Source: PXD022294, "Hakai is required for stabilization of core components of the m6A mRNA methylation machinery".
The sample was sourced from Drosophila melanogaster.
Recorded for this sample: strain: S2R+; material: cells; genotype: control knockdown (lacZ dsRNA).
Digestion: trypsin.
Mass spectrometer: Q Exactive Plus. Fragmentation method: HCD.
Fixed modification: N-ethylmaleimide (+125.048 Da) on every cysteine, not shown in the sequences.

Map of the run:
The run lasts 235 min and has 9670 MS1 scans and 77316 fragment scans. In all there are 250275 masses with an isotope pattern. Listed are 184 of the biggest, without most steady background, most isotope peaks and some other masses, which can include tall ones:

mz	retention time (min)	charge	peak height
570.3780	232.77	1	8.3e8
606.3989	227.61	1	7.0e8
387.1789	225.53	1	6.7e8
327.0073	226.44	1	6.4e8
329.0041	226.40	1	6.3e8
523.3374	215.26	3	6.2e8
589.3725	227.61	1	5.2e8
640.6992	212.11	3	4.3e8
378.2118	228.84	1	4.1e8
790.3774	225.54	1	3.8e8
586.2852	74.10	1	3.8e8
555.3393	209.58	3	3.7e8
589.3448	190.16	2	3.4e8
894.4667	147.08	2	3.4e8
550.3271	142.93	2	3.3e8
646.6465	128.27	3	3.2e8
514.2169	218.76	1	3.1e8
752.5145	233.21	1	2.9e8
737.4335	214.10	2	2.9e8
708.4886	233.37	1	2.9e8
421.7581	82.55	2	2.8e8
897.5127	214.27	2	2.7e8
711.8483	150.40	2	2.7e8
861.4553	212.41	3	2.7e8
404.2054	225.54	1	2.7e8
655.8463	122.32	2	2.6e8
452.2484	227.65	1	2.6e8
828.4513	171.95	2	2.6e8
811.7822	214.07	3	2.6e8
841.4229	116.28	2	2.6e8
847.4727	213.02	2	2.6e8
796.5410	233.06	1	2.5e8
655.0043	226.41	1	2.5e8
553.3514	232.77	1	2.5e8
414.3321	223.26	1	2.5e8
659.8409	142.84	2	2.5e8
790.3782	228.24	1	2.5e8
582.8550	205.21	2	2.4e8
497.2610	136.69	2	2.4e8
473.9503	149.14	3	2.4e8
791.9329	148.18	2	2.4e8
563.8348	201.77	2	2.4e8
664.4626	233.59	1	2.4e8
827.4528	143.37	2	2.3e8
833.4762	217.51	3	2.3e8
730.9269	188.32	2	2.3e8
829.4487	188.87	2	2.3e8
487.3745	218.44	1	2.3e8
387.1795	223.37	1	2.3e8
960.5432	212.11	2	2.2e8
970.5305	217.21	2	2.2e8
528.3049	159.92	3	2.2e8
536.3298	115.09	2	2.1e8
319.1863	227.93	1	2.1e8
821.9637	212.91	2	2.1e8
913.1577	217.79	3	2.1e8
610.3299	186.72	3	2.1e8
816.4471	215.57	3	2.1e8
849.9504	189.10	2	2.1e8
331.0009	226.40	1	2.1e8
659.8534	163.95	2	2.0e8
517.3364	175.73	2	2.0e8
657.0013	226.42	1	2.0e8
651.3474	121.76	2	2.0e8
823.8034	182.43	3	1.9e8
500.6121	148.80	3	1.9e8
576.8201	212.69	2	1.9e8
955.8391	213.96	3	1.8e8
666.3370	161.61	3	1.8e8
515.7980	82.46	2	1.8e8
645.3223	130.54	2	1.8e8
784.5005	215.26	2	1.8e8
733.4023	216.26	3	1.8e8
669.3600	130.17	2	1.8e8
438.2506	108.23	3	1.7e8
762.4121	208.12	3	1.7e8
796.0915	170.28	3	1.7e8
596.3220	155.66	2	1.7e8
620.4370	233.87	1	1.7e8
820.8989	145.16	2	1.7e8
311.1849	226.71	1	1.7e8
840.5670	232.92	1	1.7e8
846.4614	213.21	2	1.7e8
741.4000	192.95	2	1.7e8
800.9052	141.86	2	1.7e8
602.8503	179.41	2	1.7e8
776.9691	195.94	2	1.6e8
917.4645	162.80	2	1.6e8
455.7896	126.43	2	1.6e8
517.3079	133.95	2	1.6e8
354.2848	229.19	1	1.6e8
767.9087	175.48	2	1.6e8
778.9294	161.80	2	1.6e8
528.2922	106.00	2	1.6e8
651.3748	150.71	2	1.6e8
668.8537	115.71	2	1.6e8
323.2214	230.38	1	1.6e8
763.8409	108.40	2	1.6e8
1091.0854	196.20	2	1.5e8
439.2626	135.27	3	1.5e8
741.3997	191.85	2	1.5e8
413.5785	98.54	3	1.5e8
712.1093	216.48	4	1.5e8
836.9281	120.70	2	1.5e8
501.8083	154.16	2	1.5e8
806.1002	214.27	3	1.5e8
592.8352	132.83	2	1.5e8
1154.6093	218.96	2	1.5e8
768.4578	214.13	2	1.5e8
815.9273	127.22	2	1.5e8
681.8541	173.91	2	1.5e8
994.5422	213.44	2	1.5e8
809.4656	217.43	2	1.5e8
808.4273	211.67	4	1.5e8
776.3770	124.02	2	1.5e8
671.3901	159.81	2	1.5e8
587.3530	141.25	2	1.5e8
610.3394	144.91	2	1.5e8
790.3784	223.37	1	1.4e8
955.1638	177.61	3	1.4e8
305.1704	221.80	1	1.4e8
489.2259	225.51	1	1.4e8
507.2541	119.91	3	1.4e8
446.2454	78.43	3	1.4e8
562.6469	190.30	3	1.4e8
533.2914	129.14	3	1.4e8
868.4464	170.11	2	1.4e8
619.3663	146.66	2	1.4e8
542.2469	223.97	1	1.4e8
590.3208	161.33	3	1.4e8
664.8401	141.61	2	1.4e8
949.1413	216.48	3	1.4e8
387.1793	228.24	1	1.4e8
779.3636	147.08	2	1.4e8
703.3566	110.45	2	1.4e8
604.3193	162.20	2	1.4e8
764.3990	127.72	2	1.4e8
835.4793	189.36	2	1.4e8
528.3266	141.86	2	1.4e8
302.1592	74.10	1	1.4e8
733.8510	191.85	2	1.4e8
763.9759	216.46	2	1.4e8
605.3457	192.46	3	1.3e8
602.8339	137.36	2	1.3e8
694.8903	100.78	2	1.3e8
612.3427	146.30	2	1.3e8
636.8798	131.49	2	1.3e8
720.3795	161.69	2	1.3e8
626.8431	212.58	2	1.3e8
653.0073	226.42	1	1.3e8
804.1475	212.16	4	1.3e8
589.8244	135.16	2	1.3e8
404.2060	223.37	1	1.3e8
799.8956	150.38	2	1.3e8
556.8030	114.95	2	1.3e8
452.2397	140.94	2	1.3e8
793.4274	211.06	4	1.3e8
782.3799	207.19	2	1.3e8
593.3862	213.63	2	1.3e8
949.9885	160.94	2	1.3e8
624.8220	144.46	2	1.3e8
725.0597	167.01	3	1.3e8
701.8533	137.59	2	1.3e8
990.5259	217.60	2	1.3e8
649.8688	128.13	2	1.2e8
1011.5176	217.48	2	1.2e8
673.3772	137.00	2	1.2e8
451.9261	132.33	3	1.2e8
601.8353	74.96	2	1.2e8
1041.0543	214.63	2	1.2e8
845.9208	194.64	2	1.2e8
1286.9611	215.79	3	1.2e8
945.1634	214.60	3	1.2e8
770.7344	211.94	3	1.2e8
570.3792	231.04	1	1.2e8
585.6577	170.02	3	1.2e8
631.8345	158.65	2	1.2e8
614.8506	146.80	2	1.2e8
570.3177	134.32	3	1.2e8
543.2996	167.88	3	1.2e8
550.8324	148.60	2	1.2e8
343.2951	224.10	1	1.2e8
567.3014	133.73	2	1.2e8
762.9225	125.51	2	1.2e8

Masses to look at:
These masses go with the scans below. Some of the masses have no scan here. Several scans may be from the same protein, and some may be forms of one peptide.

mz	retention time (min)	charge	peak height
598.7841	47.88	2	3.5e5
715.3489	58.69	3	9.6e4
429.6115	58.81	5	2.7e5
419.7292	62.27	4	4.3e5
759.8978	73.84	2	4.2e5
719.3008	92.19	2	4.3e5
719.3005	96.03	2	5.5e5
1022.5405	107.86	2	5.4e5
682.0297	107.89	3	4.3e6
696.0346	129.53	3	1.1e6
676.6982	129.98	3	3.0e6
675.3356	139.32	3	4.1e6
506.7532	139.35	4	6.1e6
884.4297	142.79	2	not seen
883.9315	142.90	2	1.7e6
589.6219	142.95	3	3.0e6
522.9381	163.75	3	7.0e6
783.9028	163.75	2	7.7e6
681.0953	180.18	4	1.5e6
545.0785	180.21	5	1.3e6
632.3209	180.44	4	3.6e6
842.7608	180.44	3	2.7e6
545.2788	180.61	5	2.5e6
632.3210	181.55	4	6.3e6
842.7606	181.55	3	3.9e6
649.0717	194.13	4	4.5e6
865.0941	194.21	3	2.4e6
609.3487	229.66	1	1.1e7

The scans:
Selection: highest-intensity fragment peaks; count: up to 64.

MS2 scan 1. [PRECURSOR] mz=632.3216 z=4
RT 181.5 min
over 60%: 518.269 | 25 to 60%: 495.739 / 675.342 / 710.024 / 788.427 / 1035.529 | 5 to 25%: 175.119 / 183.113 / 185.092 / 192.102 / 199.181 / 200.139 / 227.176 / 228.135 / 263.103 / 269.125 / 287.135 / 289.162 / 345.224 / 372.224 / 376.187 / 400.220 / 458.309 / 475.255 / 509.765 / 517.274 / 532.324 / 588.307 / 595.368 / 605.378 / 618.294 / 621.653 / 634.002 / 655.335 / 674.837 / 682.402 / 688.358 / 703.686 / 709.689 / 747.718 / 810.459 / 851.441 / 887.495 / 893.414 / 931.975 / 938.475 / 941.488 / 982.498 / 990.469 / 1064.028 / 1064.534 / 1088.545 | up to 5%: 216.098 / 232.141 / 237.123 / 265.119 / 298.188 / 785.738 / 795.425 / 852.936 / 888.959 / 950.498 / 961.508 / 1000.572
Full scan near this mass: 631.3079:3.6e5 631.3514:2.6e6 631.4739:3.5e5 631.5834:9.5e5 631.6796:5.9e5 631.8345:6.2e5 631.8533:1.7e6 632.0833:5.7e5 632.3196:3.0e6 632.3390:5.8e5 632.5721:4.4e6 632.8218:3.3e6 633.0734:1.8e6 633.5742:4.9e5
Candidate peptides: {"ATNLYTSADKIIM[Oxidation]YDQSHLLGR": "99%"}
Annotated peaks: 710.024 y18 3+ isotope | 655.335 y17 3+ | 709.689 y18 3+ | 287.135 b3 | 931.975 y16 2+ | 228.135 y6 3+ | 982.498 y17 2+ | 269.125 b3-H2O | 621.653 y16 3+ | 458.309 y4 | 175.119 y1 | 1064.534 y18 2+ isotope | 682.402 y6 | 372.224 a4 | 674.837 y11 2+ | 595.368 y5 | 400.220 b4 | 1088.545 y9 | 810.459 y7 | 345.224 y3 | 618.294 y10 2+ | 1064.028 y18 2+ | 232.141 y2 | 950.498 y17-CH4SO 2+ | 795.425 y13 2+ | 852.936 y14 2+ | 298.188 y5 2+

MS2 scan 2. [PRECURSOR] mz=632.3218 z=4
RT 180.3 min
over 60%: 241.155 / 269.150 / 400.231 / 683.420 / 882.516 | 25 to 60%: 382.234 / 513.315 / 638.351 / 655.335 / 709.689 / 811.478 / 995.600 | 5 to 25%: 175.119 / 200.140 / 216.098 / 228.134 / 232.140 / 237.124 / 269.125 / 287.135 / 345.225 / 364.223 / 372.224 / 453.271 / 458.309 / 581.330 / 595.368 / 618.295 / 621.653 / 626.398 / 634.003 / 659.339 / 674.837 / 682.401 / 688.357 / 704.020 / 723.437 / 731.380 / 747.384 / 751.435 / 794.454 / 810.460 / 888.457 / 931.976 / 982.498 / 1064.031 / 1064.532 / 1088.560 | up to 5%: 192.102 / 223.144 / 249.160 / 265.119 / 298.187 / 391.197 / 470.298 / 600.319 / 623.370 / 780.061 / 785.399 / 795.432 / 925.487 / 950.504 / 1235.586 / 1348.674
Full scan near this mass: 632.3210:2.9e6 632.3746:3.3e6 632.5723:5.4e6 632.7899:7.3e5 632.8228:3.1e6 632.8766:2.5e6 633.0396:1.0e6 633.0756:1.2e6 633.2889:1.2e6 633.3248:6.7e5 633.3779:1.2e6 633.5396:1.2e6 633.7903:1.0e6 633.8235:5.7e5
Same precursor as scan 1. Recurring here: scan 1's y11 2+, y13 2+, y16 2+, y16 3+, y17 2+, y17 3+, y18 2+ and y18 3+.
Candidate peptides: {"ATNLYTSADKIIM[Oxidation]YDQSHLLGR": "99%"}
Annotated peaks: 655.335 y17 3+ | 709.689 y18 3+ | 982.498 y17 2+ | 287.135 b3 | 621.653 y16 3+ | 931.976 y16 2+ | 269.125 b3-H2O | 682.401 y6 | 1064.532 y18 2+ isotope | 232.140 y2 | 674.837 y11 2+ | 747.384 y19 3+ | 175.119 y1 | 618.295 y10 2+ | 345.225 y3 | 595.368 y5 | 1064.031 y18 2+ | 888.457 y15 2+ | 458.309 y4 | 731.380 y12 2+ | 810.460 y7 | 950.504 y17-CH4SO 2+ | 391.197 int(NLY) | 795.432 y13 2+ | 1348.674 y11 | 470.298 int(DKII) | 925.487 y8 | 298.187 y5 2+ | 785.399 y20 3+ | 1235.586 y10

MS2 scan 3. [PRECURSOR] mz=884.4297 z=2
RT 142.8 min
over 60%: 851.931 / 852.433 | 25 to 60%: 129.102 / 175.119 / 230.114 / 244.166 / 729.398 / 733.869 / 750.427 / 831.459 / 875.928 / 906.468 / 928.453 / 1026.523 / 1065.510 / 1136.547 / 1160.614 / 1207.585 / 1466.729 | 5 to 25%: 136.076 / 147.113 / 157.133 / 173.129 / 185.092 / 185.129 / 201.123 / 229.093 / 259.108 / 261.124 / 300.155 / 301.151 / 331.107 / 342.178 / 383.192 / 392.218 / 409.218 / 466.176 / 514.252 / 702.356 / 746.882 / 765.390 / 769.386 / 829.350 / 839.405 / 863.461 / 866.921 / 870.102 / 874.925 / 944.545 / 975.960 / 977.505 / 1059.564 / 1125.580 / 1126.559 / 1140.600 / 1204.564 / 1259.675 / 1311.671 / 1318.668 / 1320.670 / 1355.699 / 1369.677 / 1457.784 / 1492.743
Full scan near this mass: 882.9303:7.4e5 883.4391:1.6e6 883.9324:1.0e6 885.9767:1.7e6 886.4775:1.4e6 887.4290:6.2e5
Candidate peptides: {"ALDM[Oxidation]LAAHYVQEAYR as its M+1 isotope": "99%"}
Annotated peaks: 852.433 prec-CH4SO 2+ isotope | 851.931 prec-CH4SO 2+ | 1065.510 y8 | 175.119 y1 | 1136.547 y9 | 1207.585 y10 | 928.453 y7 | 185.129 b2 | 765.390 y6 | 136.076 immonium Y | 1320.670 y11 | 300.155 b3 | 409.218 y3 | 157.133 a2 | 383.192 b4-CH4SO | 874.925 prec-H2O 2+ | 839.405 b8

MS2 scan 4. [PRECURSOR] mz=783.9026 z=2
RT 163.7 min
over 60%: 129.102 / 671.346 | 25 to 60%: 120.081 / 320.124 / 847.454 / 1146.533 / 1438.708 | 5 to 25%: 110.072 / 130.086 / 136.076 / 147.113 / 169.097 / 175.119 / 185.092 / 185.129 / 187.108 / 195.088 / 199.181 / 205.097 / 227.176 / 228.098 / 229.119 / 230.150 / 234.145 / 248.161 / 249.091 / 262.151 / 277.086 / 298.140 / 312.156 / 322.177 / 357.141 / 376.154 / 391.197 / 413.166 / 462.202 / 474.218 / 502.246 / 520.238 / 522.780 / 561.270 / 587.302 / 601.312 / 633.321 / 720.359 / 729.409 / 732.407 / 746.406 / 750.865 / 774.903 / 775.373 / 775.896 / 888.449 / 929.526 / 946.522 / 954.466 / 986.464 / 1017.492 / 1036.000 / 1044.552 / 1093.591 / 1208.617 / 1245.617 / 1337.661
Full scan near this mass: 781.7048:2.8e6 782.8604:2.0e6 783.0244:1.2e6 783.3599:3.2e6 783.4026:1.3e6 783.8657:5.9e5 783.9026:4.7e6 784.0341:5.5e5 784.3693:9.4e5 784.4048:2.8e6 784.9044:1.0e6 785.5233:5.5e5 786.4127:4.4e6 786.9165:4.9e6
Candidate peptides: {"KTEDFVTLLEESR": "99%"}
Annotated peaks: 120.081 immonium F | 847.454 y7 | 1438.708 y12 | 391.197 y3 | 946.522 y8 | 774.903 prec-H2O 2+ | 1093.591 y9 | 1337.661 y11 | 175.119 y1 | 262.151 y2 | 1208.617 y10 | 633.321 y5 | 746.406 y6 | 474.218 b4 | 520.238 y4 | 230.150 b2 | 720.359 b6

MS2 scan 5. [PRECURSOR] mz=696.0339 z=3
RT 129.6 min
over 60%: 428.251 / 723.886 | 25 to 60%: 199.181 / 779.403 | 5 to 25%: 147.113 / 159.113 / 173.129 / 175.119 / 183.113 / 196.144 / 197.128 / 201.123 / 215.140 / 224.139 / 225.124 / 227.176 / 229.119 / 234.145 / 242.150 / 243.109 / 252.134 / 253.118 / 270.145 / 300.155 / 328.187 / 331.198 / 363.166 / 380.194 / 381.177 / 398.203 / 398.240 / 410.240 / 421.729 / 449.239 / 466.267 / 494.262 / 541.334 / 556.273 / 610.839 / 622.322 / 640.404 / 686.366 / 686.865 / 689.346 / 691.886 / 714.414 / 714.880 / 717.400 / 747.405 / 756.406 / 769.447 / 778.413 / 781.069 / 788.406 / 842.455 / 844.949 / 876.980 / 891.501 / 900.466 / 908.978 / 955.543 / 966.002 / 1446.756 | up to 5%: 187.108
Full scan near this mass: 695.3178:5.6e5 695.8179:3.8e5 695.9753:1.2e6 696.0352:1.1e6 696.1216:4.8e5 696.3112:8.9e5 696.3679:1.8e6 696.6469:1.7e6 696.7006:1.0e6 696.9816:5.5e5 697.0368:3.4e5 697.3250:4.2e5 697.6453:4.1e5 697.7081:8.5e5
Candidate peptides: {"[Acetyl]-LNQLEPESNKLGVQM[Oxidation]LSK": "55%", "anything else": "45%"}
Annotated peaks: 723.886 y13 2+ | 779.403 y14-H2O 2+ | 844.949 y15 2+ | 252.134 b2-H2O | 270.145 b2 | 788.406 y14 2+ | 691.886 y13-CH4SO 2+ | 778.413 y7 | 900.466 y16-NH3 2+ | 908.978 y16 2+ | 398.203 b3 | 201.123 int(LS) | 147.113 y1 | 891.501 y8 | 1446.756 y13 | 253.118 b2-NH3 | 183.113 int(LS-H2O) | 494.262 y4 | 622.322 y5 | 398.240 int(LGVQ) | 381.177 b3-NH3 | 243.109 int(NQ) | 234.145 y2 | 610.839 y11 2+ | 714.880 y13-H2O 2+ | 380.194 b3-H2O | 242.150 a2 | 756.406 y14-CH4SO 2+ | 173.129 int(LS-CO) | 876.980 y16-CH4SO 2+ | 714.414 y7-CH4SO | 556.273 int(PESNK) | 966.002 y17 2+

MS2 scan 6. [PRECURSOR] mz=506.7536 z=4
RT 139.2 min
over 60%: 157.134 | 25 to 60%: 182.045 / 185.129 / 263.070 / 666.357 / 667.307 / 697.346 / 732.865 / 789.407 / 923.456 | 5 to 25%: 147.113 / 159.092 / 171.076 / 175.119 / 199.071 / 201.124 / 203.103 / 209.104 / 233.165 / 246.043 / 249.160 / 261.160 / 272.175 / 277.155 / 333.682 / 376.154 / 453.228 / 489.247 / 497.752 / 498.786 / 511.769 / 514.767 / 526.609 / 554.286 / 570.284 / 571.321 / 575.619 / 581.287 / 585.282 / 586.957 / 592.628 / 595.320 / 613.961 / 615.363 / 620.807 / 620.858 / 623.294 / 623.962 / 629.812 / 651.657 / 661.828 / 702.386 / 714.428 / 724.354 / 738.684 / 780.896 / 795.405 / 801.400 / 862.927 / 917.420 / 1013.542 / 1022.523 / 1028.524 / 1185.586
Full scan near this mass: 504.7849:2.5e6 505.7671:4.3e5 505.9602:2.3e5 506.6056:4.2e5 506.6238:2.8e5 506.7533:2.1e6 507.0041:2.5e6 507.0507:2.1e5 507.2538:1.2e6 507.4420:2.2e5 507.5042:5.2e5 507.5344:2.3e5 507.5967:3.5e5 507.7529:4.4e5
Candidate peptides: {"ALDM[Oxidation]LAAHYVQEAYREK": "99%"}
Annotated peaks: 157.134 a2 | 789.407 y13 2+ | 732.865 y12 2+ | 263.070 int(DM[Oxidation]) | 666.357 y5 | 923.456 y7 | 697.346 y11 2+ | 185.129 b2 | 613.961 y15 3+ | 795.405 y6 | 661.828 y10 2+ | 147.113 y1 | 595.320 y4 | 1022.523 y8 | 651.657 y16 3+ | 376.154 int(LDM[Oxidation]) | 1185.586 y9 | 780.896 y13-NH3 2+ | 209.104 int(AH) | 526.609 y13 3+ | 511.769 y8 2+ | 575.619 y14 3+ | 724.354 y12-NH3 2+ | 862.927 y14 2+ | 453.228 y7-H2O 2+ | 333.682 y5 2+

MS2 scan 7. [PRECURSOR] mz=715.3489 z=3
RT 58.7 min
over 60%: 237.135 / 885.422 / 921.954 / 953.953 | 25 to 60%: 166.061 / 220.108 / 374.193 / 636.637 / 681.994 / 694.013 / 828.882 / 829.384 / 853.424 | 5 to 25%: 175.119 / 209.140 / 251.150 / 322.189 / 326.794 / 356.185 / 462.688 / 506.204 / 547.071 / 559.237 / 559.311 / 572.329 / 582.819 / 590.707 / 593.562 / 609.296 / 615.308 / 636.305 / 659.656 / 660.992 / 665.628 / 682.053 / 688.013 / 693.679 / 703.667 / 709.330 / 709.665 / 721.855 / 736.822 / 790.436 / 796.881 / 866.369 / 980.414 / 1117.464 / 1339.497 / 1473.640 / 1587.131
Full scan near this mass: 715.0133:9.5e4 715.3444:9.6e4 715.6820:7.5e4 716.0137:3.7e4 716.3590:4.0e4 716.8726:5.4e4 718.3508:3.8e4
Candidate peptides: {"VHHLALHAFHNTENEAM[Oxidation]R as its M+1 isotope": "90%"}
Annotated peaks: 237.135 b2 | 953.953 y16 2+ | 921.954 y16-CH4SO 2+ | 885.422 y15 2+ | 636.637 y16 3+ isotope | 681.994 y17 3+ | 694.013 prec-CH4SO 3+ isotope | 374.193 b3 | 829.384 y14 2+ isotope | 853.424 y15-CH4SO 2+ | 828.882 y14 2+ | 636.305 y16 3+ | 693.679 prec-CH4SO 3+ | 980.414 y8 | 209.140 a2 | 559.237 y9 2+ | 866.369 y7 | 251.150 int(HL) | 1117.464 y9 | 175.119 y1 | 796.881 y14-CH4SO 2+ | 356.185 b3-H2O | 322.189 int(HLA) | 736.822 y12 2+

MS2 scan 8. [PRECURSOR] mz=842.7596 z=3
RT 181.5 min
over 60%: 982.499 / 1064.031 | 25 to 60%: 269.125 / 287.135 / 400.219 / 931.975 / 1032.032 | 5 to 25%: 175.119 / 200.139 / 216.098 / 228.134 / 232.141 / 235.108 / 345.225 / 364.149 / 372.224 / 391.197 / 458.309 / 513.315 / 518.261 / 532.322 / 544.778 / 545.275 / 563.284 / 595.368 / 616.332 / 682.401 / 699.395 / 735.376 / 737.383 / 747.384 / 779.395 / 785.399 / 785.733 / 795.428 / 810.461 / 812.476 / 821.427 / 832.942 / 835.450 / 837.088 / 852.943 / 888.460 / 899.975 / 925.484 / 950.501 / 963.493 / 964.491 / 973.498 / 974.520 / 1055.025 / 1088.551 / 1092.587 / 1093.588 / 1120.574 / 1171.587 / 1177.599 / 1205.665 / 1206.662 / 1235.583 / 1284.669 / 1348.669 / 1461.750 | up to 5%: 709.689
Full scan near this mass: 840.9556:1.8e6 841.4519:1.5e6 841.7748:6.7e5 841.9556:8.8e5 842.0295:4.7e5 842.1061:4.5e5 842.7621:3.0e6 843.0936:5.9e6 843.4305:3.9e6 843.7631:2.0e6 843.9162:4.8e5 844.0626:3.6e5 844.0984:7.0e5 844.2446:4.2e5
Same neutral mass as scan 1, at another charge and at about the same time. Shared peaks include scan 1's y6, y7, y9, y13 2+, y14 2+, y16 2+, y17 2+ and y18 2+.
Candidate peptides: {"ATNLYTSADKIIM[Oxidation]YDQSHLLGR": "99%"}
Annotated peaks: 1064.031 y18 2+ | 982.499 y17 2+ | 287.135 b3 | 931.975 y16 2+ | 400.219 b4 | 269.125 b3-H2O | 1032.032 y18-CH4SO 2+ | 372.224 a4 | 200.139 int(NL-CO) | 1088.551 y9 | 950.501 y17-CH4SO 2+ | 1120.574 y19 2+ | 1235.583 y10 | 175.119 y1 | 888.460 y15 2+ | 1348.669 y11 | 810.461 y7 | 228.134 int(NL) | 1171.587 y10-CH4SO | 682.401 y6 | 232.141 y2 | 1055.025 y18-H2O 2+ | 1177.599 y20 2+ | 1284.669 y11-CH4SO | 345.225 y3 | 837.088 prec-NH3 3+ | 785.733 y20 3+ isotope | 595.368 y5 | 899.975 y16-CH4SO 2+ | 821.427 prec-CH4SO 3+ | 925.484 y8 | 795.428 y13 2+ | 852.943 y14 2+ | 458.309 y4 | 973.498 y17-H2O 2+ | 1461.750 y12 | 563.284 b5 | 216.098 int(TN) | 391.197 int(NLY) | 747.384 y19 3+ | 785.399 y20 3+ | 545.275 b5-H2O | 544.778 y9 2+

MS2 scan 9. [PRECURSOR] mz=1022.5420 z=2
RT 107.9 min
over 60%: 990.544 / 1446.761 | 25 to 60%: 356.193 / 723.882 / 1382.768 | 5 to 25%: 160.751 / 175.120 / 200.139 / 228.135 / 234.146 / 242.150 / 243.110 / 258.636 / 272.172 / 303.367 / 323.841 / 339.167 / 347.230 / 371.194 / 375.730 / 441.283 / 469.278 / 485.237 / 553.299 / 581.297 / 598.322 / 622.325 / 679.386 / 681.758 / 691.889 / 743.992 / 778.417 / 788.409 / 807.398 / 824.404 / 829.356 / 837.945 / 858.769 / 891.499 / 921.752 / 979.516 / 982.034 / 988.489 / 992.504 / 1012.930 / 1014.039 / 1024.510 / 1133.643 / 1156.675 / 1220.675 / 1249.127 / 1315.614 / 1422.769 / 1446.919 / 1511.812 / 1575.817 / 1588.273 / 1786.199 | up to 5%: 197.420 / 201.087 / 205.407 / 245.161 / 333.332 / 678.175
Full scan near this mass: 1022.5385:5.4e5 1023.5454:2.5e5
Candidate peptides: {"LNQLEPESNKLGVQM[Oxidation]LSK": "99%"}
Annotated peaks: 1446.761 y13 | 990.544 prec-CH4SO 2+ | 356.193 b3 | 1382.768 y13-CH4SO | 723.882 y13 2+ | 598.322 b5 | 1014.039 prec-NH3 2+ | 469.278 b4 | 1575.817 y14 | 485.237 int(NQLE) | 778.417 y7 | 228.135 b2 | 243.110 int(NQ) | 371.194 int(QLE) | 1133.643 y10 | 1220.675 y11 | 1511.812 y14-CH4SO | 242.150 int(QL) | 581.297 b5-NH3 | 339.167 b3-NH3 | 891.499 y8 | 1156.675 y11-CH4SO | 1422.769 b13 | 622.325 y5 | 807.398 b7-NH3 | 691.889 y13-CH4SO 2+ | 441.283 a4 | 788.409 y14 2+ | 347.230 y3 | 200.139 a2 | 234.146 y2 | 824.404 b7

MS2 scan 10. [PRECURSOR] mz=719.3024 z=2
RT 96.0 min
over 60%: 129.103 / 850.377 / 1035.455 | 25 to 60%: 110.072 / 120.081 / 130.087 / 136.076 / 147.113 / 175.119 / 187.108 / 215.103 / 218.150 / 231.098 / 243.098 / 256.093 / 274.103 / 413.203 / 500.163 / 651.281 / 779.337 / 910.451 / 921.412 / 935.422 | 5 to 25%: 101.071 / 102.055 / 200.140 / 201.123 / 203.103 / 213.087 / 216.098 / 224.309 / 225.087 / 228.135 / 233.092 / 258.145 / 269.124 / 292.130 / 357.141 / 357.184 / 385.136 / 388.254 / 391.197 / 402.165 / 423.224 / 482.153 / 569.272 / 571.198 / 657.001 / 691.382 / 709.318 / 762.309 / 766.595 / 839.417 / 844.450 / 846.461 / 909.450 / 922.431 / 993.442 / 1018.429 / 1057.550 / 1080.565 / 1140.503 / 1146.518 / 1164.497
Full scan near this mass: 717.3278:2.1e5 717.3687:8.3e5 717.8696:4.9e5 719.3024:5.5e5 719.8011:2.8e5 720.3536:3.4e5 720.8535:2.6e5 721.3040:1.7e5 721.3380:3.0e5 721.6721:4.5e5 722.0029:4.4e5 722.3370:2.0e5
Candidate peptides: {"GDTENAAQCFEK": "99%"}
Annotated peaks: 850.377 y6 | 1035.455 y8 | 129.103 y1-H2O | 921.412 y7 | 651.281 y4 | 779.337 y5 | 147.113 y1 | 120.081 immonium F | 130.087 y1-NH3 | 500.163 b5-NH3 | 274.103 b3 | 256.093 b3-H2O | 231.098 int(TE) | 385.136 b4-H2O | 423.224 y3 | 1018.429 y8-NH3 | 258.145 y2-H2O | 102.055 immonium E | 1164.497 y9 | 203.103 int(TE-CO) | 101.071 immonium Q | 213.087 int(TE-H2O) | 571.198 b6-NH3 | 762.309 y5-NH3

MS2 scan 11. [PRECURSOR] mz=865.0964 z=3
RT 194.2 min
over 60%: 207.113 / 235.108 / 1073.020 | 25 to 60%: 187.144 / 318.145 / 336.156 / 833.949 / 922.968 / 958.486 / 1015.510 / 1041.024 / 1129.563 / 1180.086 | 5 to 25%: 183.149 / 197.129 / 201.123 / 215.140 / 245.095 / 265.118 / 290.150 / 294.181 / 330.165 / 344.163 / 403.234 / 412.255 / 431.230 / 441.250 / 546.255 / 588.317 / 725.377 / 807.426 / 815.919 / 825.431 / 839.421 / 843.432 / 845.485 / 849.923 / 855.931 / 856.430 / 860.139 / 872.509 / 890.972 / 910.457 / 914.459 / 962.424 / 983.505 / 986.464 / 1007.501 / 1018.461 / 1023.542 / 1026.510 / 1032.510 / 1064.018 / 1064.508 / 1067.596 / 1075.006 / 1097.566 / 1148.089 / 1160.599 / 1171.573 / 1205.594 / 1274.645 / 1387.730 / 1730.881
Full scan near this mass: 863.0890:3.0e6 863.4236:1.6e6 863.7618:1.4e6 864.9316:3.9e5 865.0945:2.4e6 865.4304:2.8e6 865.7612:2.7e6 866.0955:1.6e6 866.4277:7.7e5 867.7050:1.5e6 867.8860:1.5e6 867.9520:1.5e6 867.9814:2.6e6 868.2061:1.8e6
Candidate peptides: {"AYTIDNANPM[Oxidation]VLNHLANHFFFK": "99%"}
Annotated peaks: 207.113 a2 | 1073.020 y18 2+ | 235.108 b2 | 336.156 b3 | 318.145 b3-H2O | 187.144 int(TI-CO) | 922.968 y15 2+ | 1129.563 y19 2+ | 1180.086 y20 2+ | 1041.024 y18-CH4SO 2+ | 1015.510 y17 2+ | 958.486 y16 2+ | 1064.508 y18-NH3 2+ | 1274.645 y10 | 215.140 int(TI) | 1387.730 y11 | 441.250 y3 | 890.972 y15-CH4SO 2+ | 910.457 y7 | 588.317 y4 | 1148.089 y20-CH4SO 2+ | 197.129 int(TI-H2O) | 983.505 y17-CH4SO 2+ | 1171.573 y20-NH3 2+ | 1160.599 y9 | 1097.566 y19-CH4SO 2+ | 1730.881 y14 | 839.421 y6 | 431.230 b4-H2O | 294.181 y2 | 1023.542 y8 | 330.165 int(TID) | 265.118 int(YT) | 725.377 y5 | 914.459 y15-NH3 2+ | 344.163 int(PM[Oxidation]V) | 245.095 int(PM[Oxidation]) | 1064.018 y18-H2O 2+ | 546.255 b5-H2O

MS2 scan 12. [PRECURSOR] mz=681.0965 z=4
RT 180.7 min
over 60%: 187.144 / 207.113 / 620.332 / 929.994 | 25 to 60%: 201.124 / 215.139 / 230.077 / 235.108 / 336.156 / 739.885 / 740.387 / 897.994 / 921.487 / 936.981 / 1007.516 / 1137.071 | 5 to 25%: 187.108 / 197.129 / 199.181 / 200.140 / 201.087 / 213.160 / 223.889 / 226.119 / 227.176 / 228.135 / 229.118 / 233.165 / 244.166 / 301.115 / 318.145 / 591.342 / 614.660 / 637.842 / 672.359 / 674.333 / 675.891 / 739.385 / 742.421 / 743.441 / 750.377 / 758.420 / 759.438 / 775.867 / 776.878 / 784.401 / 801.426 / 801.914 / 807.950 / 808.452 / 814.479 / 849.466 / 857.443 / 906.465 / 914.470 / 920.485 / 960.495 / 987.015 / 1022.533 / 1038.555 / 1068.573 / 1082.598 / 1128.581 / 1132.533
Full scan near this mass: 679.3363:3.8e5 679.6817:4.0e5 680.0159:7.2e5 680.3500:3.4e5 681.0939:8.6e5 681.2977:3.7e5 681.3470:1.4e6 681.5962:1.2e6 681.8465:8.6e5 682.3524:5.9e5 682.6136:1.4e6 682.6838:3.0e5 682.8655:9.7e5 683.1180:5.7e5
Compared with scan 11, this peptide measures about 128.09 Da heavier. Recurring here: scan 11's b2 and b3. Moved by the same mass, divided by the ion's charge: that scan's y7 to 1038.555 (y8 here), y15 2+ to 987.015 (y16 2+ here), y16 2+ to 1022.533 (y17 2+ here), y18 2+ to 1137.071 (y19 2+ here).
Candidate peptides: {"AYTIDNANPM[Oxidation]VLNHLANHFFFKK": "90%"}
Annotated peaks: 207.113 a2 | 929.994 y15 2+ | 620.332 y15 3+ | 235.108 b2 | 897.994 y15-CH4SO 2+ | 336.156 b3 | 1137.071 y19 2+ | 921.487 y15-NH3 2+ | 987.015 y16 2+ | 318.145 b3-H2O | 758.420 y12 2+ | 808.452 y13 2+ isotope | 1038.555 y8 | 807.950 y13 2+ | 1022.533 y17 2+ | 301.115 int(DNA)

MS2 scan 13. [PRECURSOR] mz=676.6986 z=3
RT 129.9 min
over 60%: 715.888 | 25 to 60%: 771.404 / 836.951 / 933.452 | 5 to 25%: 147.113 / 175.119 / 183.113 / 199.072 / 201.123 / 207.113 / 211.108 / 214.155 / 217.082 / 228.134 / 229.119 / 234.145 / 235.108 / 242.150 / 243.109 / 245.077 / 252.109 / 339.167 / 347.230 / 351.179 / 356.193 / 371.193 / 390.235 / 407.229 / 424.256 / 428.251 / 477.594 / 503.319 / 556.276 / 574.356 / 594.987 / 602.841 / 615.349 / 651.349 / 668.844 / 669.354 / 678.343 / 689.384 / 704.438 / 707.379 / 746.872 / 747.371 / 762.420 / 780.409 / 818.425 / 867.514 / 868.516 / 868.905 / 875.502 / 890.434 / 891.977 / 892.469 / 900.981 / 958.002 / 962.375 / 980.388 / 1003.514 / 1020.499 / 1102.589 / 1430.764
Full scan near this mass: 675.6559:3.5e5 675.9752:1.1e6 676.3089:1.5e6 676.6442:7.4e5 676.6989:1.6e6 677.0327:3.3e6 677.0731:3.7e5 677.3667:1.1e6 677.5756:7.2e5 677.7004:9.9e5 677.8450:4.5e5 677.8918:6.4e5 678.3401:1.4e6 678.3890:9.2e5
Relative to scan 9, this peptide measures about 16.00 Da lighter. Recurring here: that scan's b2, b3, y2 and y3. Shifted by that mass, divided by the ion's charge: that scan's y7 to 762.420, y8 to 875.502, y13 to 1430.764, y13 2+ to 715.888, y14 2+ to 780.409.
Candidate peptides: {"LNQLEPESNKLGVQMLSK": "99%"}
Annotated peaks: 715.888 y13 2+ | 771.404 y14-H2O 2+ | 836.951 y15 2+ | 228.134 b2 | 356.193 b3 | 780.409 y14 2+ | 892.469 y16-NH3 2+ | 762.420 y7 | 875.502 y8 | 900.981 y16 2+ | 183.113 int(LS-H2O) | 234.145 y2 | 147.113 y1 | 211.108 b2-NH3 | 201.123 int(LS) | 243.109 int(NQ) | 242.150 int(QL) | 1430.764 y13 | 339.167 b3-NH3 | 602.841 y11 2+ | 958.002 y17 2+ | 347.230 y3 | 214.155 int(QL-CO) | 891.977 y16-H2O 2+ | 556.276 int(PESNK) | 371.193 int(QLE) | 707.379 y13-NH3 2+ | 678.343 b6-NH3 | 669.354 int(PESNKL)
Another precursor seems to contribute: ESDEKFEDIDEDALSGVK/3 at m/z 675.98, with 217.082 b2 | 390.235 y4 | 503.319 y5 | 574.356 y6 | 689.384 y7 | 818.425 y8 | 933.452 y9 | 980.388 b8

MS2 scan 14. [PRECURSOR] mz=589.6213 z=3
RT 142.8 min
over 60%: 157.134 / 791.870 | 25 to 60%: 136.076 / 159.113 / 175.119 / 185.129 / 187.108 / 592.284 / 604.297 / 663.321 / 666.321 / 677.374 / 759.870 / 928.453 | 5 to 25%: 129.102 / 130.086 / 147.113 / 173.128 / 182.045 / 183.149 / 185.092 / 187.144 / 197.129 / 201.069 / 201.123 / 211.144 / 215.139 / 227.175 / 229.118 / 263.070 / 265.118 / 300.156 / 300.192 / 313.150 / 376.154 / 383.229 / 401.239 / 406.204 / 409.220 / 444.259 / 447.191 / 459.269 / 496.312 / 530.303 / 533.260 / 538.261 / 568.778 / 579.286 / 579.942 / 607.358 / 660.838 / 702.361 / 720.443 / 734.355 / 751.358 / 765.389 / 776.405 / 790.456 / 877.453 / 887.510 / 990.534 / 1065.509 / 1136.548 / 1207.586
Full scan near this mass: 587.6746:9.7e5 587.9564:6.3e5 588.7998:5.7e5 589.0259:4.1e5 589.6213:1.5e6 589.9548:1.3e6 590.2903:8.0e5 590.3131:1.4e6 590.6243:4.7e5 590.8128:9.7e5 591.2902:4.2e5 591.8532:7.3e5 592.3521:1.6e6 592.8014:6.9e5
Against scan 6, the neutral mass is about 257.14 Da lighter. Shared peaks include that scan's b2. Shifted by that mass: scan 6's y5 to 409.220 (y3 here), y6 to 538.261 (y4 here), y7 to 666.321 (y5 here), y8 to 765.389 (y6 here), y9 to 928.453 (y7 here).
Candidate peptides: {"ALDM[Oxidation]LAAHYVQEAYR": "99%"}
Annotated peaks: 157.134 a2 | 791.870 y13 2+ | 759.870 y13-CH4SO 2+ | 928.453 y7 | 136.076 immonium Y | 185.129 b2 | 604.297 y10 2+ | 666.321 y5 | 175.119 y1 | 765.389 y6 | 660.838 y11 2+ | 1065.509 y8 | 533.260 y8 2+ | 263.070 int(DM[Oxidation]) | 734.355 y12 2+ | 1136.548 y9 | 702.361 y12-CH4SO 2+ | 376.154 int(LDM[Oxidation]) | 568.778 y9 2+ | 409.220 y3 | 300.156 b3 | 1207.586 y10 | 447.191 b4 | 538.261 y4 | 201.123 int(LD-CO) | 229.118 int(LD)

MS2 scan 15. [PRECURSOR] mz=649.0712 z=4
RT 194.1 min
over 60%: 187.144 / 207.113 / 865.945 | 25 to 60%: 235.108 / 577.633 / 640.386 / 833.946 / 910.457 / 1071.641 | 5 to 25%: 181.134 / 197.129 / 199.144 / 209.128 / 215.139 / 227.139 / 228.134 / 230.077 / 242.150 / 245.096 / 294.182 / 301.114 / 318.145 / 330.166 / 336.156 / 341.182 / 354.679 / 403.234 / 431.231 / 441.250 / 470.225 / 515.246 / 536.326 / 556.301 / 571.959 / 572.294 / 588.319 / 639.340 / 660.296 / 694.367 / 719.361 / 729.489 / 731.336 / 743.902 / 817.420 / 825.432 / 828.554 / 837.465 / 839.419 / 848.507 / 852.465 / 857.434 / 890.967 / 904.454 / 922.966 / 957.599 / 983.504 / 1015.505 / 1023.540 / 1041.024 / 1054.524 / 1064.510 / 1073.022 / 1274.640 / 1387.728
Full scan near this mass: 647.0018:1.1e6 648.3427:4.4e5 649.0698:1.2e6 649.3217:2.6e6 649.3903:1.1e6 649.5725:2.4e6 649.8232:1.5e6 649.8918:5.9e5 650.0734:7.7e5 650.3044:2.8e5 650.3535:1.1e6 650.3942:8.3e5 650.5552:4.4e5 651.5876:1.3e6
Same neutral mass as scan 11, in a different charge state and at about the same time. Recurring here: that scan's y6, y7, y8, y10, y11, y15 2+, y17 2+ and y18 2+.
Candidate peptides: {"AYTIDNANPM[Oxidation]VLNHLANHFFFK": "99%"}
Annotated peaks: 207.113 a2 | 865.945 y14 2+ | 187.144 int(TI-CO) | 577.633 y14 3+ | 235.108 b2 | 833.946 y14-CH4SO 2+ | 910.457 y7 | 1073.022 y18 2+ | 922.966 y15 2+ | 336.156 b3 | 743.902 y12 2+ | 318.145 b3-H2O | 294.182 y2 | 215.139 int(TI) | 230.077 int(DN) | 817.420 y13 2+ | 694.367 y11 2+ | 441.250 y3 | 197.129 int(TI-H2O) | 245.096 int(PM[Oxidation]) | 857.434 y14-NH3 2+ | 572.294 y9-NH3 2+ | 731.336 b7-H2O | 1041.024 y18-CH4SO 2+ | 1023.540 y8 | 301.114 int(DNA) | 354.679 y5-NH3 2+ | 660.296 b6-H2O | 588.319 y4 | 983.504 y17-CH4SO 2+ | 1015.505 y17 2+ | 228.134 int(LN) | 1387.728 y11 | 839.419 y6 | 890.967 y15-CH4SO 2+ | 1274.640 y10 | 431.231 b4-H2O | 330.166 int(TID) | 1064.510 y18-NH3 2+

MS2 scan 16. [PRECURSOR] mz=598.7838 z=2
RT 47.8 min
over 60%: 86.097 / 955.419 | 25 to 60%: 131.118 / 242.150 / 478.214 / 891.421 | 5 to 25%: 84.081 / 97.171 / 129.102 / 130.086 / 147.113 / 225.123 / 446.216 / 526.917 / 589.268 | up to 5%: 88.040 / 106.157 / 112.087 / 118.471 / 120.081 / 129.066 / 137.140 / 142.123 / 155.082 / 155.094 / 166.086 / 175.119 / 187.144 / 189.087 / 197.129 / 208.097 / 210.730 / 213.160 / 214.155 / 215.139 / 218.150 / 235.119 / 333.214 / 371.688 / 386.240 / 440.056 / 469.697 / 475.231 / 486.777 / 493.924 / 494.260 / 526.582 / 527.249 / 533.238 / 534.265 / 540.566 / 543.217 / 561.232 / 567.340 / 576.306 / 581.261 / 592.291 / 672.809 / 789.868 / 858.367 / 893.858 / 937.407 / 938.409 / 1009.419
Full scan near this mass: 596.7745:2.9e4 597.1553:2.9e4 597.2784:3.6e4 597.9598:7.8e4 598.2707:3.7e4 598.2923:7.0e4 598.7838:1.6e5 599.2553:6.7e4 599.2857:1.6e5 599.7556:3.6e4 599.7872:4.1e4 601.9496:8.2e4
Candidate peptides: {"IQPGNYETM[Oxidation]K": "45%", "anything else": "55%"}
Annotated peaks: 86.097 immonium L/I | 955.419 y8 | 478.214 y8 2+ | 242.150 b2 | 891.421 y8-CH4SO | 225.123 b2-NH3 | 129.102 y1-H2O | 147.113 y1 | 446.216 y8-CH4SO 2+ | 84.081 immonium K-NH3 | 130.086 y1-NH3 | 561.232 int(PGNYE) | 858.367 y7 | 214.155 a2 | 533.238 y9-H2O 2+ | 155.082 int(PG) | 937.407 y8-H2O | 469.697 y8-NH3 2+

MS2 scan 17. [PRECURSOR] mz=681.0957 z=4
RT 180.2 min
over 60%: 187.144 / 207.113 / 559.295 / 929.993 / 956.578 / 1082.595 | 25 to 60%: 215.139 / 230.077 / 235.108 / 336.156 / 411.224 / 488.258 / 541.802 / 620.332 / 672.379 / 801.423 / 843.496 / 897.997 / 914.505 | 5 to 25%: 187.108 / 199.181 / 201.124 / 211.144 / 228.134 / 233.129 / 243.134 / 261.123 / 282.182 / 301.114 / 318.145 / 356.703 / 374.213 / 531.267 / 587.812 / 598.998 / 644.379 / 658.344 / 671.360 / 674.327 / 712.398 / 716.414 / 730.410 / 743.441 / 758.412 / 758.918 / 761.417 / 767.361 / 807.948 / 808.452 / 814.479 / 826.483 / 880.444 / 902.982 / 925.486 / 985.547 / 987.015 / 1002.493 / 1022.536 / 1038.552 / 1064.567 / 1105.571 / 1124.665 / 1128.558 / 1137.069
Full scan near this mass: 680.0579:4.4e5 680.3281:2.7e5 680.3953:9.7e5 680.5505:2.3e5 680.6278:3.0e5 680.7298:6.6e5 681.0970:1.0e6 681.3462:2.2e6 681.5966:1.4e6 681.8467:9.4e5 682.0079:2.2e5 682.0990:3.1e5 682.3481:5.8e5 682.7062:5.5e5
The same precursor as scan 12 and at about the same time. Recurring here: scan 12's y8, y12 2+, y13 2+, y15 2+, y15 3+, y16 2+, y17 2+ and y19 2+.
Candidate peptides: {"AYTIDNANPM[Oxidation]VLNHLANHFFFKK": "99%"}
Annotated peaks: 929.993 y15 2+ | 207.113 a2 | 620.332 y15 3+ | 235.108 b2 | 336.156 b3 | 897.997 y15-CH4SO 2+ | 318.145 b3-H2O | 1137.069 y19 2+ | 987.015 y16 2+ | 758.918 y12 2+ isotope | 808.452 y13 2+ isotope | 1022.536 y17 2+ | 301.114 int(DNA) | 658.344 y16 3+ | 716.414 y5 | 758.412 y12 2+ | 1128.558 y19-NH3 2+ | 1038.552 y8 | 807.948 y13 2+

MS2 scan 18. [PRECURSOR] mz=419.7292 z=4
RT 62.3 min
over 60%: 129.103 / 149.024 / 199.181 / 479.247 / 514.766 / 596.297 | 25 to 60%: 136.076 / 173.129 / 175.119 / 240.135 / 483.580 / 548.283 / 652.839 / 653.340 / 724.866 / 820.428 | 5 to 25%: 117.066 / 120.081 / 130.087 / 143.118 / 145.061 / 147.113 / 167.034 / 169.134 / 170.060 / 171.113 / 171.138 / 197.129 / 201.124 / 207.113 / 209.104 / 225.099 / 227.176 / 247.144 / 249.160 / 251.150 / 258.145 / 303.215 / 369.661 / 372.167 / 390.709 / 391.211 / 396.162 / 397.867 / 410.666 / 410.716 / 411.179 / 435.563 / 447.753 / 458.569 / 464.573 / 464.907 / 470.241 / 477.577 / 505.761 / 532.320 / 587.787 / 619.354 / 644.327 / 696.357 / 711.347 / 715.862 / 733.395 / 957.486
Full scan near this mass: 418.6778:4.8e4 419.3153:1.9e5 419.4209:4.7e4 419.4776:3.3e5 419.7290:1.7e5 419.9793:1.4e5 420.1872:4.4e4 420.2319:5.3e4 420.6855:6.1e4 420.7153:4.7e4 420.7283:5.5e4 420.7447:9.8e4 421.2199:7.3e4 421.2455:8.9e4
Candidate peptides: {"ILGSLYAHSNSQTKR as its M+1 isotope": "99%"}
Annotated peaks: 596.297 y10 2+ | 199.181 a2 | 479.247 y8 2+ | 514.766 y9 2+ | 724.866 y13 2+ | 175.119 y1 | 653.340 y11 2+ isotope | 820.428 y7 | 136.076 immonium Y | 240.135 int(LGS-H2O) | 652.839 y11 2+ | 173.129 int(SL-CO) | 483.580 y13 3+ | 696.357 y12 2+ | 435.563 y11 3+ | 227.176 b2 | 145.061 int(GS) | 209.104 int(AH) | 470.241 y8-H2O 2+ | 397.867 y10 3+ | 258.145 int(LGS) | 171.113 int(LG) | 957.486 y8 | 587.787 y10-NH3 2+ | 619.354 y5 | 464.907 y12 3+ isotope | 372.167 int(YAH) | 201.124 int(SL) | 733.395 y6 | 117.066 int(GS-CO) | 464.573 y12 3+ | 505.761 y9-H2O 2+ | 143.118 int(LG-CO) | 715.862 y13-H2O 2+ | 410.716 y7 2+ | 532.320 y4 | 644.327 y11-NH3 2+ | 225.099 int(HS) | 303.215 y2

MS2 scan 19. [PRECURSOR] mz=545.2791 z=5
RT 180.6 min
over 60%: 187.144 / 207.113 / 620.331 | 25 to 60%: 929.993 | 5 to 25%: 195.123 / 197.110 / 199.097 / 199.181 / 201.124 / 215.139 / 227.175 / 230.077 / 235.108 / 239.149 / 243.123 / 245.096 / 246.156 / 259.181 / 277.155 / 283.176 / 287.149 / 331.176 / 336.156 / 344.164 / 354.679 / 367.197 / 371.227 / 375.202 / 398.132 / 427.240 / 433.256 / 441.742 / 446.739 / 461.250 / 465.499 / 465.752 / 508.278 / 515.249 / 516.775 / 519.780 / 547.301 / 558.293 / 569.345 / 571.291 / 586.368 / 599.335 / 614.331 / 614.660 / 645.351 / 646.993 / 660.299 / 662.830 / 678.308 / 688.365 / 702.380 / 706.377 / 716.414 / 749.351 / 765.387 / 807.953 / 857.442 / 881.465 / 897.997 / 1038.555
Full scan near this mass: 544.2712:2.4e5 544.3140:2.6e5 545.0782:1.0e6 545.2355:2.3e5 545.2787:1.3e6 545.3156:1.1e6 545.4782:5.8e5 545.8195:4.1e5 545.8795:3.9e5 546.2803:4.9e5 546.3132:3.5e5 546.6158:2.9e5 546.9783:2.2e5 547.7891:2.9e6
Candidate peptides: {"AYTIDNANPM[Oxidation]VLNHLANHFFFKK as its M+1 isotope": "98%"}
Annotated peaks: 620.331 y15 3+ | 207.113 a2 | 929.993 y15 2+ | 807.953 y13 2+ | 235.108 b2 | 897.997 y15-CH4SO 2+ | 336.156 b3 | 749.351 b7 | 716.414 y5 | 1038.555 y8 | 660.299 b6-H2O | 569.345 y4 | 571.291 int(PM[Oxidation]VLN) | 344.164 int(PM[Oxidation]V) | 881.465 y14 2+ | 678.308 b6 | 519.780 y8 2+ | 427.240 y6 2+

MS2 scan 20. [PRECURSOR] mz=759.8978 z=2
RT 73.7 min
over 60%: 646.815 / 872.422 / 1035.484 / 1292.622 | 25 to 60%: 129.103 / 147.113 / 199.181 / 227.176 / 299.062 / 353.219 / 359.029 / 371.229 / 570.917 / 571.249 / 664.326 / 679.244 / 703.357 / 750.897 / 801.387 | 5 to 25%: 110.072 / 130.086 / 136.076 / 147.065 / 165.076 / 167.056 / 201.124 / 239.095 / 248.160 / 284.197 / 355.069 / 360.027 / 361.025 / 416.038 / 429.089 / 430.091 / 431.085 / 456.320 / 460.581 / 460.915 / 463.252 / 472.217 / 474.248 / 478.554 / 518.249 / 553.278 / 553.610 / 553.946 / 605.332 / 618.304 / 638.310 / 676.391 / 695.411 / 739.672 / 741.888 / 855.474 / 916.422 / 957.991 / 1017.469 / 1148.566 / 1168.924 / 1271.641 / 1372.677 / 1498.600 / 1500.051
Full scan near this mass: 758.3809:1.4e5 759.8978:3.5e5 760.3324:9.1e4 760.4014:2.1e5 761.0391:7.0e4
Candidate peptides: {"ILGSLYAHSNSQTK": "99%"}
Annotated peaks: 646.815 y12 2+ | 1035.484 y9 | 1292.622 y12 | 872.422 y8 | 801.387 y7 | 199.181 a2 | 703.357 y13 2+ | 664.326 y6 | 750.897 prec-H2O 2+ | 371.229 b4 | 129.103 y1-H2O | 353.219 b4-H2O | 227.176 b2 | 147.113 y1 | 618.304 y11 2+ | 1148.566 y10 | 518.249 y9 2+ | 248.160 y2 | 130.086 y1-NH3 | 463.252 y4 | 136.076 immonium Y | 284.197 b3 | 1271.641 b12 | 110.072 immonium H | 201.124 int(SL) | 1017.469 y9-H2O | 1372.677 b13 | 855.474 b8

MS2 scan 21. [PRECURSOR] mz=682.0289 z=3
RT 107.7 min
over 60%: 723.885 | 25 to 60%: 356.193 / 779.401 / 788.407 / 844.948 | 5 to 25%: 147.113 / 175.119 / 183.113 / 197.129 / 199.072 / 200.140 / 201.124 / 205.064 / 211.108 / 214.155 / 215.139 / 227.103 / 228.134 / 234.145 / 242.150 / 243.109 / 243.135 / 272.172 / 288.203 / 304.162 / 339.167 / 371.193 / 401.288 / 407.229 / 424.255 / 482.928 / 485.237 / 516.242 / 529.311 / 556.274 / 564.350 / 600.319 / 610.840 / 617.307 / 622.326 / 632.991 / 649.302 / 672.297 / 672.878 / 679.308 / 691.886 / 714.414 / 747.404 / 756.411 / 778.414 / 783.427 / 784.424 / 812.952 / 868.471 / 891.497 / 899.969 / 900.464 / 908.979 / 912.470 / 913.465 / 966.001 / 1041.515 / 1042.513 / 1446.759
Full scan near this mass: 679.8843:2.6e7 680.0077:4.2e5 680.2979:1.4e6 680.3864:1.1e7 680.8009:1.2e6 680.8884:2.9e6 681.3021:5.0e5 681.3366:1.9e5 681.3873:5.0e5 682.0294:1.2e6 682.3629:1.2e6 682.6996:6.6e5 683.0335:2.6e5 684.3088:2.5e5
Same neutral mass as scan 9, at another charge and at about the same time. Shared peaks include scan 9's b3, y2, y5, y7, y8, y13, y13 2+ and y14 2+.
Candidate peptides: {"LNQLEPESNKLGVQM[Oxidation]LSK": "99%"}
Annotated peaks: 723.885 y13 2+ | 779.401 y14-H2O 2+ | 844.948 y15 2+ | 788.407 y14 2+ | 356.193 b3 | 900.464 y16-NH3 2+ | 228.134 b2 | 691.886 y13-CH4SO 2+ | 778.414 y7 | 908.979 y16 2+ | 339.167 b3-NH3 | 211.108 b2-NH3 | 243.109 int(NQ) | 891.497 y8 | 183.113 int(LS-H2O) | 1446.759 y13 | 610.840 y11 2+ | 147.113 y1 | 899.969 y16-H2O 2+ | 242.150 int(QL) | 966.001 y17 2+ | 812.952 y15-CH4SO 2+ | 234.145 y2 | 371.193 int(QLE) | 200.140 a2 | 714.414 y7-CH4SO | 227.103 int(EP) | 756.411 y14-CH4SO 2+ | 201.124 int(LS) | 215.139 int(LE-CO) | 485.237 int(NQLE) | 556.274 int(PESNK) | 622.326 y5 | 214.155 int(QL-CO) | 243.135 int(LE)

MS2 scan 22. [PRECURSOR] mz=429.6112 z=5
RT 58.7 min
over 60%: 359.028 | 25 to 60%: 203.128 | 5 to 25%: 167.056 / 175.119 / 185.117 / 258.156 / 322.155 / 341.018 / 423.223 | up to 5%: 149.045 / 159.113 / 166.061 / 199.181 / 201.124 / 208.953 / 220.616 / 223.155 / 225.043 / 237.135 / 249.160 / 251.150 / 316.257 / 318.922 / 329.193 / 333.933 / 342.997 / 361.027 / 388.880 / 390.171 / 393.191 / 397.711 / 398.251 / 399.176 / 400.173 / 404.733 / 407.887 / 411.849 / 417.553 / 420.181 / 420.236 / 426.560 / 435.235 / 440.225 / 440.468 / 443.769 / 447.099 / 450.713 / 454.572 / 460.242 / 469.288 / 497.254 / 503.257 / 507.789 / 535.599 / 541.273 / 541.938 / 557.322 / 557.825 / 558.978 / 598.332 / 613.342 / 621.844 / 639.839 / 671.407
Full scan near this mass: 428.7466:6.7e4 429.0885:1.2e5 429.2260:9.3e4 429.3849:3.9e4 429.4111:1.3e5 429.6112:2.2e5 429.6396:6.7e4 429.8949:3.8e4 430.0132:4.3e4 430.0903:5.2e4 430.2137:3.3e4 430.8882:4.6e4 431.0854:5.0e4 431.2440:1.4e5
Candidate peptides: {"VHHLALHAFHNTENEAM[Oxidation]R as its M+1 isotope": "75%", "anything else": "25%"}
Annotated peaks: 322.155 y2 | 258.156 y2-CH4SO | 175.119 y1 | 393.191 y3 | 237.135 b2 | 329.193 y3-CH4SO | 503.257 b13 3+ | 404.733 b7 2+ | 426.560 b11 3+ | 541.273 b14 3+ | 460.242 b12 3+

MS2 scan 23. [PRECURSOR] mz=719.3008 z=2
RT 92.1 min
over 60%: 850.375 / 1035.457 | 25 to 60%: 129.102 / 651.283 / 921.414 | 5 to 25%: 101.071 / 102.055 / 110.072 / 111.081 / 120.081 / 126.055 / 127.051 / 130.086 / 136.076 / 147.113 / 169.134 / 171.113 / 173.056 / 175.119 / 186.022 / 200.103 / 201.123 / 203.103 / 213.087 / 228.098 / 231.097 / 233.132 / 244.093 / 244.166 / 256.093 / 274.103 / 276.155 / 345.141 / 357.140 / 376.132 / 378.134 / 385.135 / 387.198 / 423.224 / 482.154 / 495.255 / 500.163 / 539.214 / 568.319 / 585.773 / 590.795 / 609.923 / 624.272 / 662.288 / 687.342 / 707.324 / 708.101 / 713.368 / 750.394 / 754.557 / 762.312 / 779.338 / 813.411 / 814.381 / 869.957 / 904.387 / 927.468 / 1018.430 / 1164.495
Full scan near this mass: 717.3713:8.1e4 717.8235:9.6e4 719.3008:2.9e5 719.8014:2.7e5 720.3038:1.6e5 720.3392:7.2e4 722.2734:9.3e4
Same precursor as scan 10, but 4 min earlier. The peaks in common include scan 10's y1, y3, y4, y5, y6, y7, y8 and y9.
Candidate peptides: {"GDTENAAQCFEK": "99%"}
Annotated peaks: 850.375 y6 | 1035.457 y8 | 129.102 y1-H2O | 921.414 y7 | 651.283 y4 | 779.338 y5 | 274.103 b3 | 147.113 y1 | 256.093 b3-H2O | 130.086 y1-NH3 | 385.135 b4-H2O | 213.087 int(TE-H2O) | 500.163 b5-NH3 | 423.224 y3 | 120.081 immonium F | 345.141 int(TEN) | 231.097 int(TE) | 1164.495 y9 | 1018.430 y8-NH3 | 101.071 immonium Q | 102.055 immonium E | 276.155 y2 | 203.103 int(TE-CO) | 173.056 b2 | 624.272 y10-H2O 2+ | 904.387 y7-NH3 | 762.312 y5-NH3 | 200.103 int(AQ) | 376.132 int(CF) | 244.093 int(EN)

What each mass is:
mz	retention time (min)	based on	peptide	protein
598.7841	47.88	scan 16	IQPGNYETM[Oxidation]K (only a guess)	Ctr9, if the peptide is right
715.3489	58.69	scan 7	VHHLALHAFHNTENEAM[Oxidation]R as its M+1 isotope	Ctr9
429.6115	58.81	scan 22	VHHLALHAFHNTENEAM[Oxidation]R as its M+1 isotope (uncertain)	Ctr9, if the peptide is right
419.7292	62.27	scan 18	ILGSLYAHSNSQTKR as its M+1 isotope	Ctr9
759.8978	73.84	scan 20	ILGSLYAHSNSQTK	Ctr9
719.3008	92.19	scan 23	GDTENAAQCFEK	Ctr9
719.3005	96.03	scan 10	GDTENAAQCFEK	Ctr9
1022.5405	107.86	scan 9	LNQLEPESNKLGVQM[Oxidation]LSK	Ctr9
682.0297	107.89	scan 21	LNQLEPESNKLGVQM[Oxidation]LSK	Ctr9
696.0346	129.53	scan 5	[Acetyl]-LNQLEPESNKLGVQM[Oxidation]LSK (uncertain)	Ctr9, if the peptide is right
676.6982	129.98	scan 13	LNQLEPESNKLGVQMLSK	Ctr9
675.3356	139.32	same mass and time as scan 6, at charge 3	ALDM[Oxidation]LAAHYVQEAYREK	Ctr9
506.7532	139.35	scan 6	ALDM[Oxidation]LAAHYVQEAYREK	Ctr9
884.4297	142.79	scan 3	ALDM[Oxidation]LAAHYVQEAYR as its M+1 isotope	Ctr9
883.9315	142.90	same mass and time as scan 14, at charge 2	ALDM[Oxidation]LAAHYVQEAYR	Ctr9
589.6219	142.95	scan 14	ALDM[Oxidation]LAAHYVQEAYR	Ctr9
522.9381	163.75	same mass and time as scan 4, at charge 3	KTEDFVTLLEESR	Ctr9
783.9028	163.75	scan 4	KTEDFVTLLEESR	Ctr9
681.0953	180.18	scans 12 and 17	AYTIDNANPM[Oxidation]VLNHLANHFFFKK	Ctr9
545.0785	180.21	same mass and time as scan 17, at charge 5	AYTIDNANPM[Oxidation]VLNHLANHFFFKK	Ctr9
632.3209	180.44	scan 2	ATNLYTSADKIIM[Oxidation]YDQSHLLGR	Ctr9
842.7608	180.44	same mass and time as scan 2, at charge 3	ATNLYTSADKIIM[Oxidation]YDQSHLLGR	Ctr9
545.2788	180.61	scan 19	AYTIDNANPM[Oxidation]VLNHLANHFFFKK as its M+1 isotope	Ctr9
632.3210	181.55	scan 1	ATNLYTSADKIIM[Oxidation]YDQSHLLGR	Ctr9
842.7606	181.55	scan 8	ATNLYTSADKIIM[Oxidation]YDQSHLLGR	Ctr9
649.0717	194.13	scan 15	AYTIDNANPM[Oxidation]VLNHLANHFFFK	Ctr9
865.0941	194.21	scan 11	AYTIDNANPM[Oxidation]VLNHLANHFFFK	Ctr9
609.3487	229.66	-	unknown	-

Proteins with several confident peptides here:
- Scans 1, 2, 3, 4, 6, 7, 8, 9, 10, 11, 12, 13, 14, 15, 17, 18, 19, 20, 21 and 23: 11 peptides of Ctr9, isoform A (Ctr9, Q7K0X3). These scans cover residues 55-67, 85-101, 113-134, 243-283, 288-305, 355-366 and 380-394 of its 1150 residues. Scans 5, 16 and 22 may belong here too.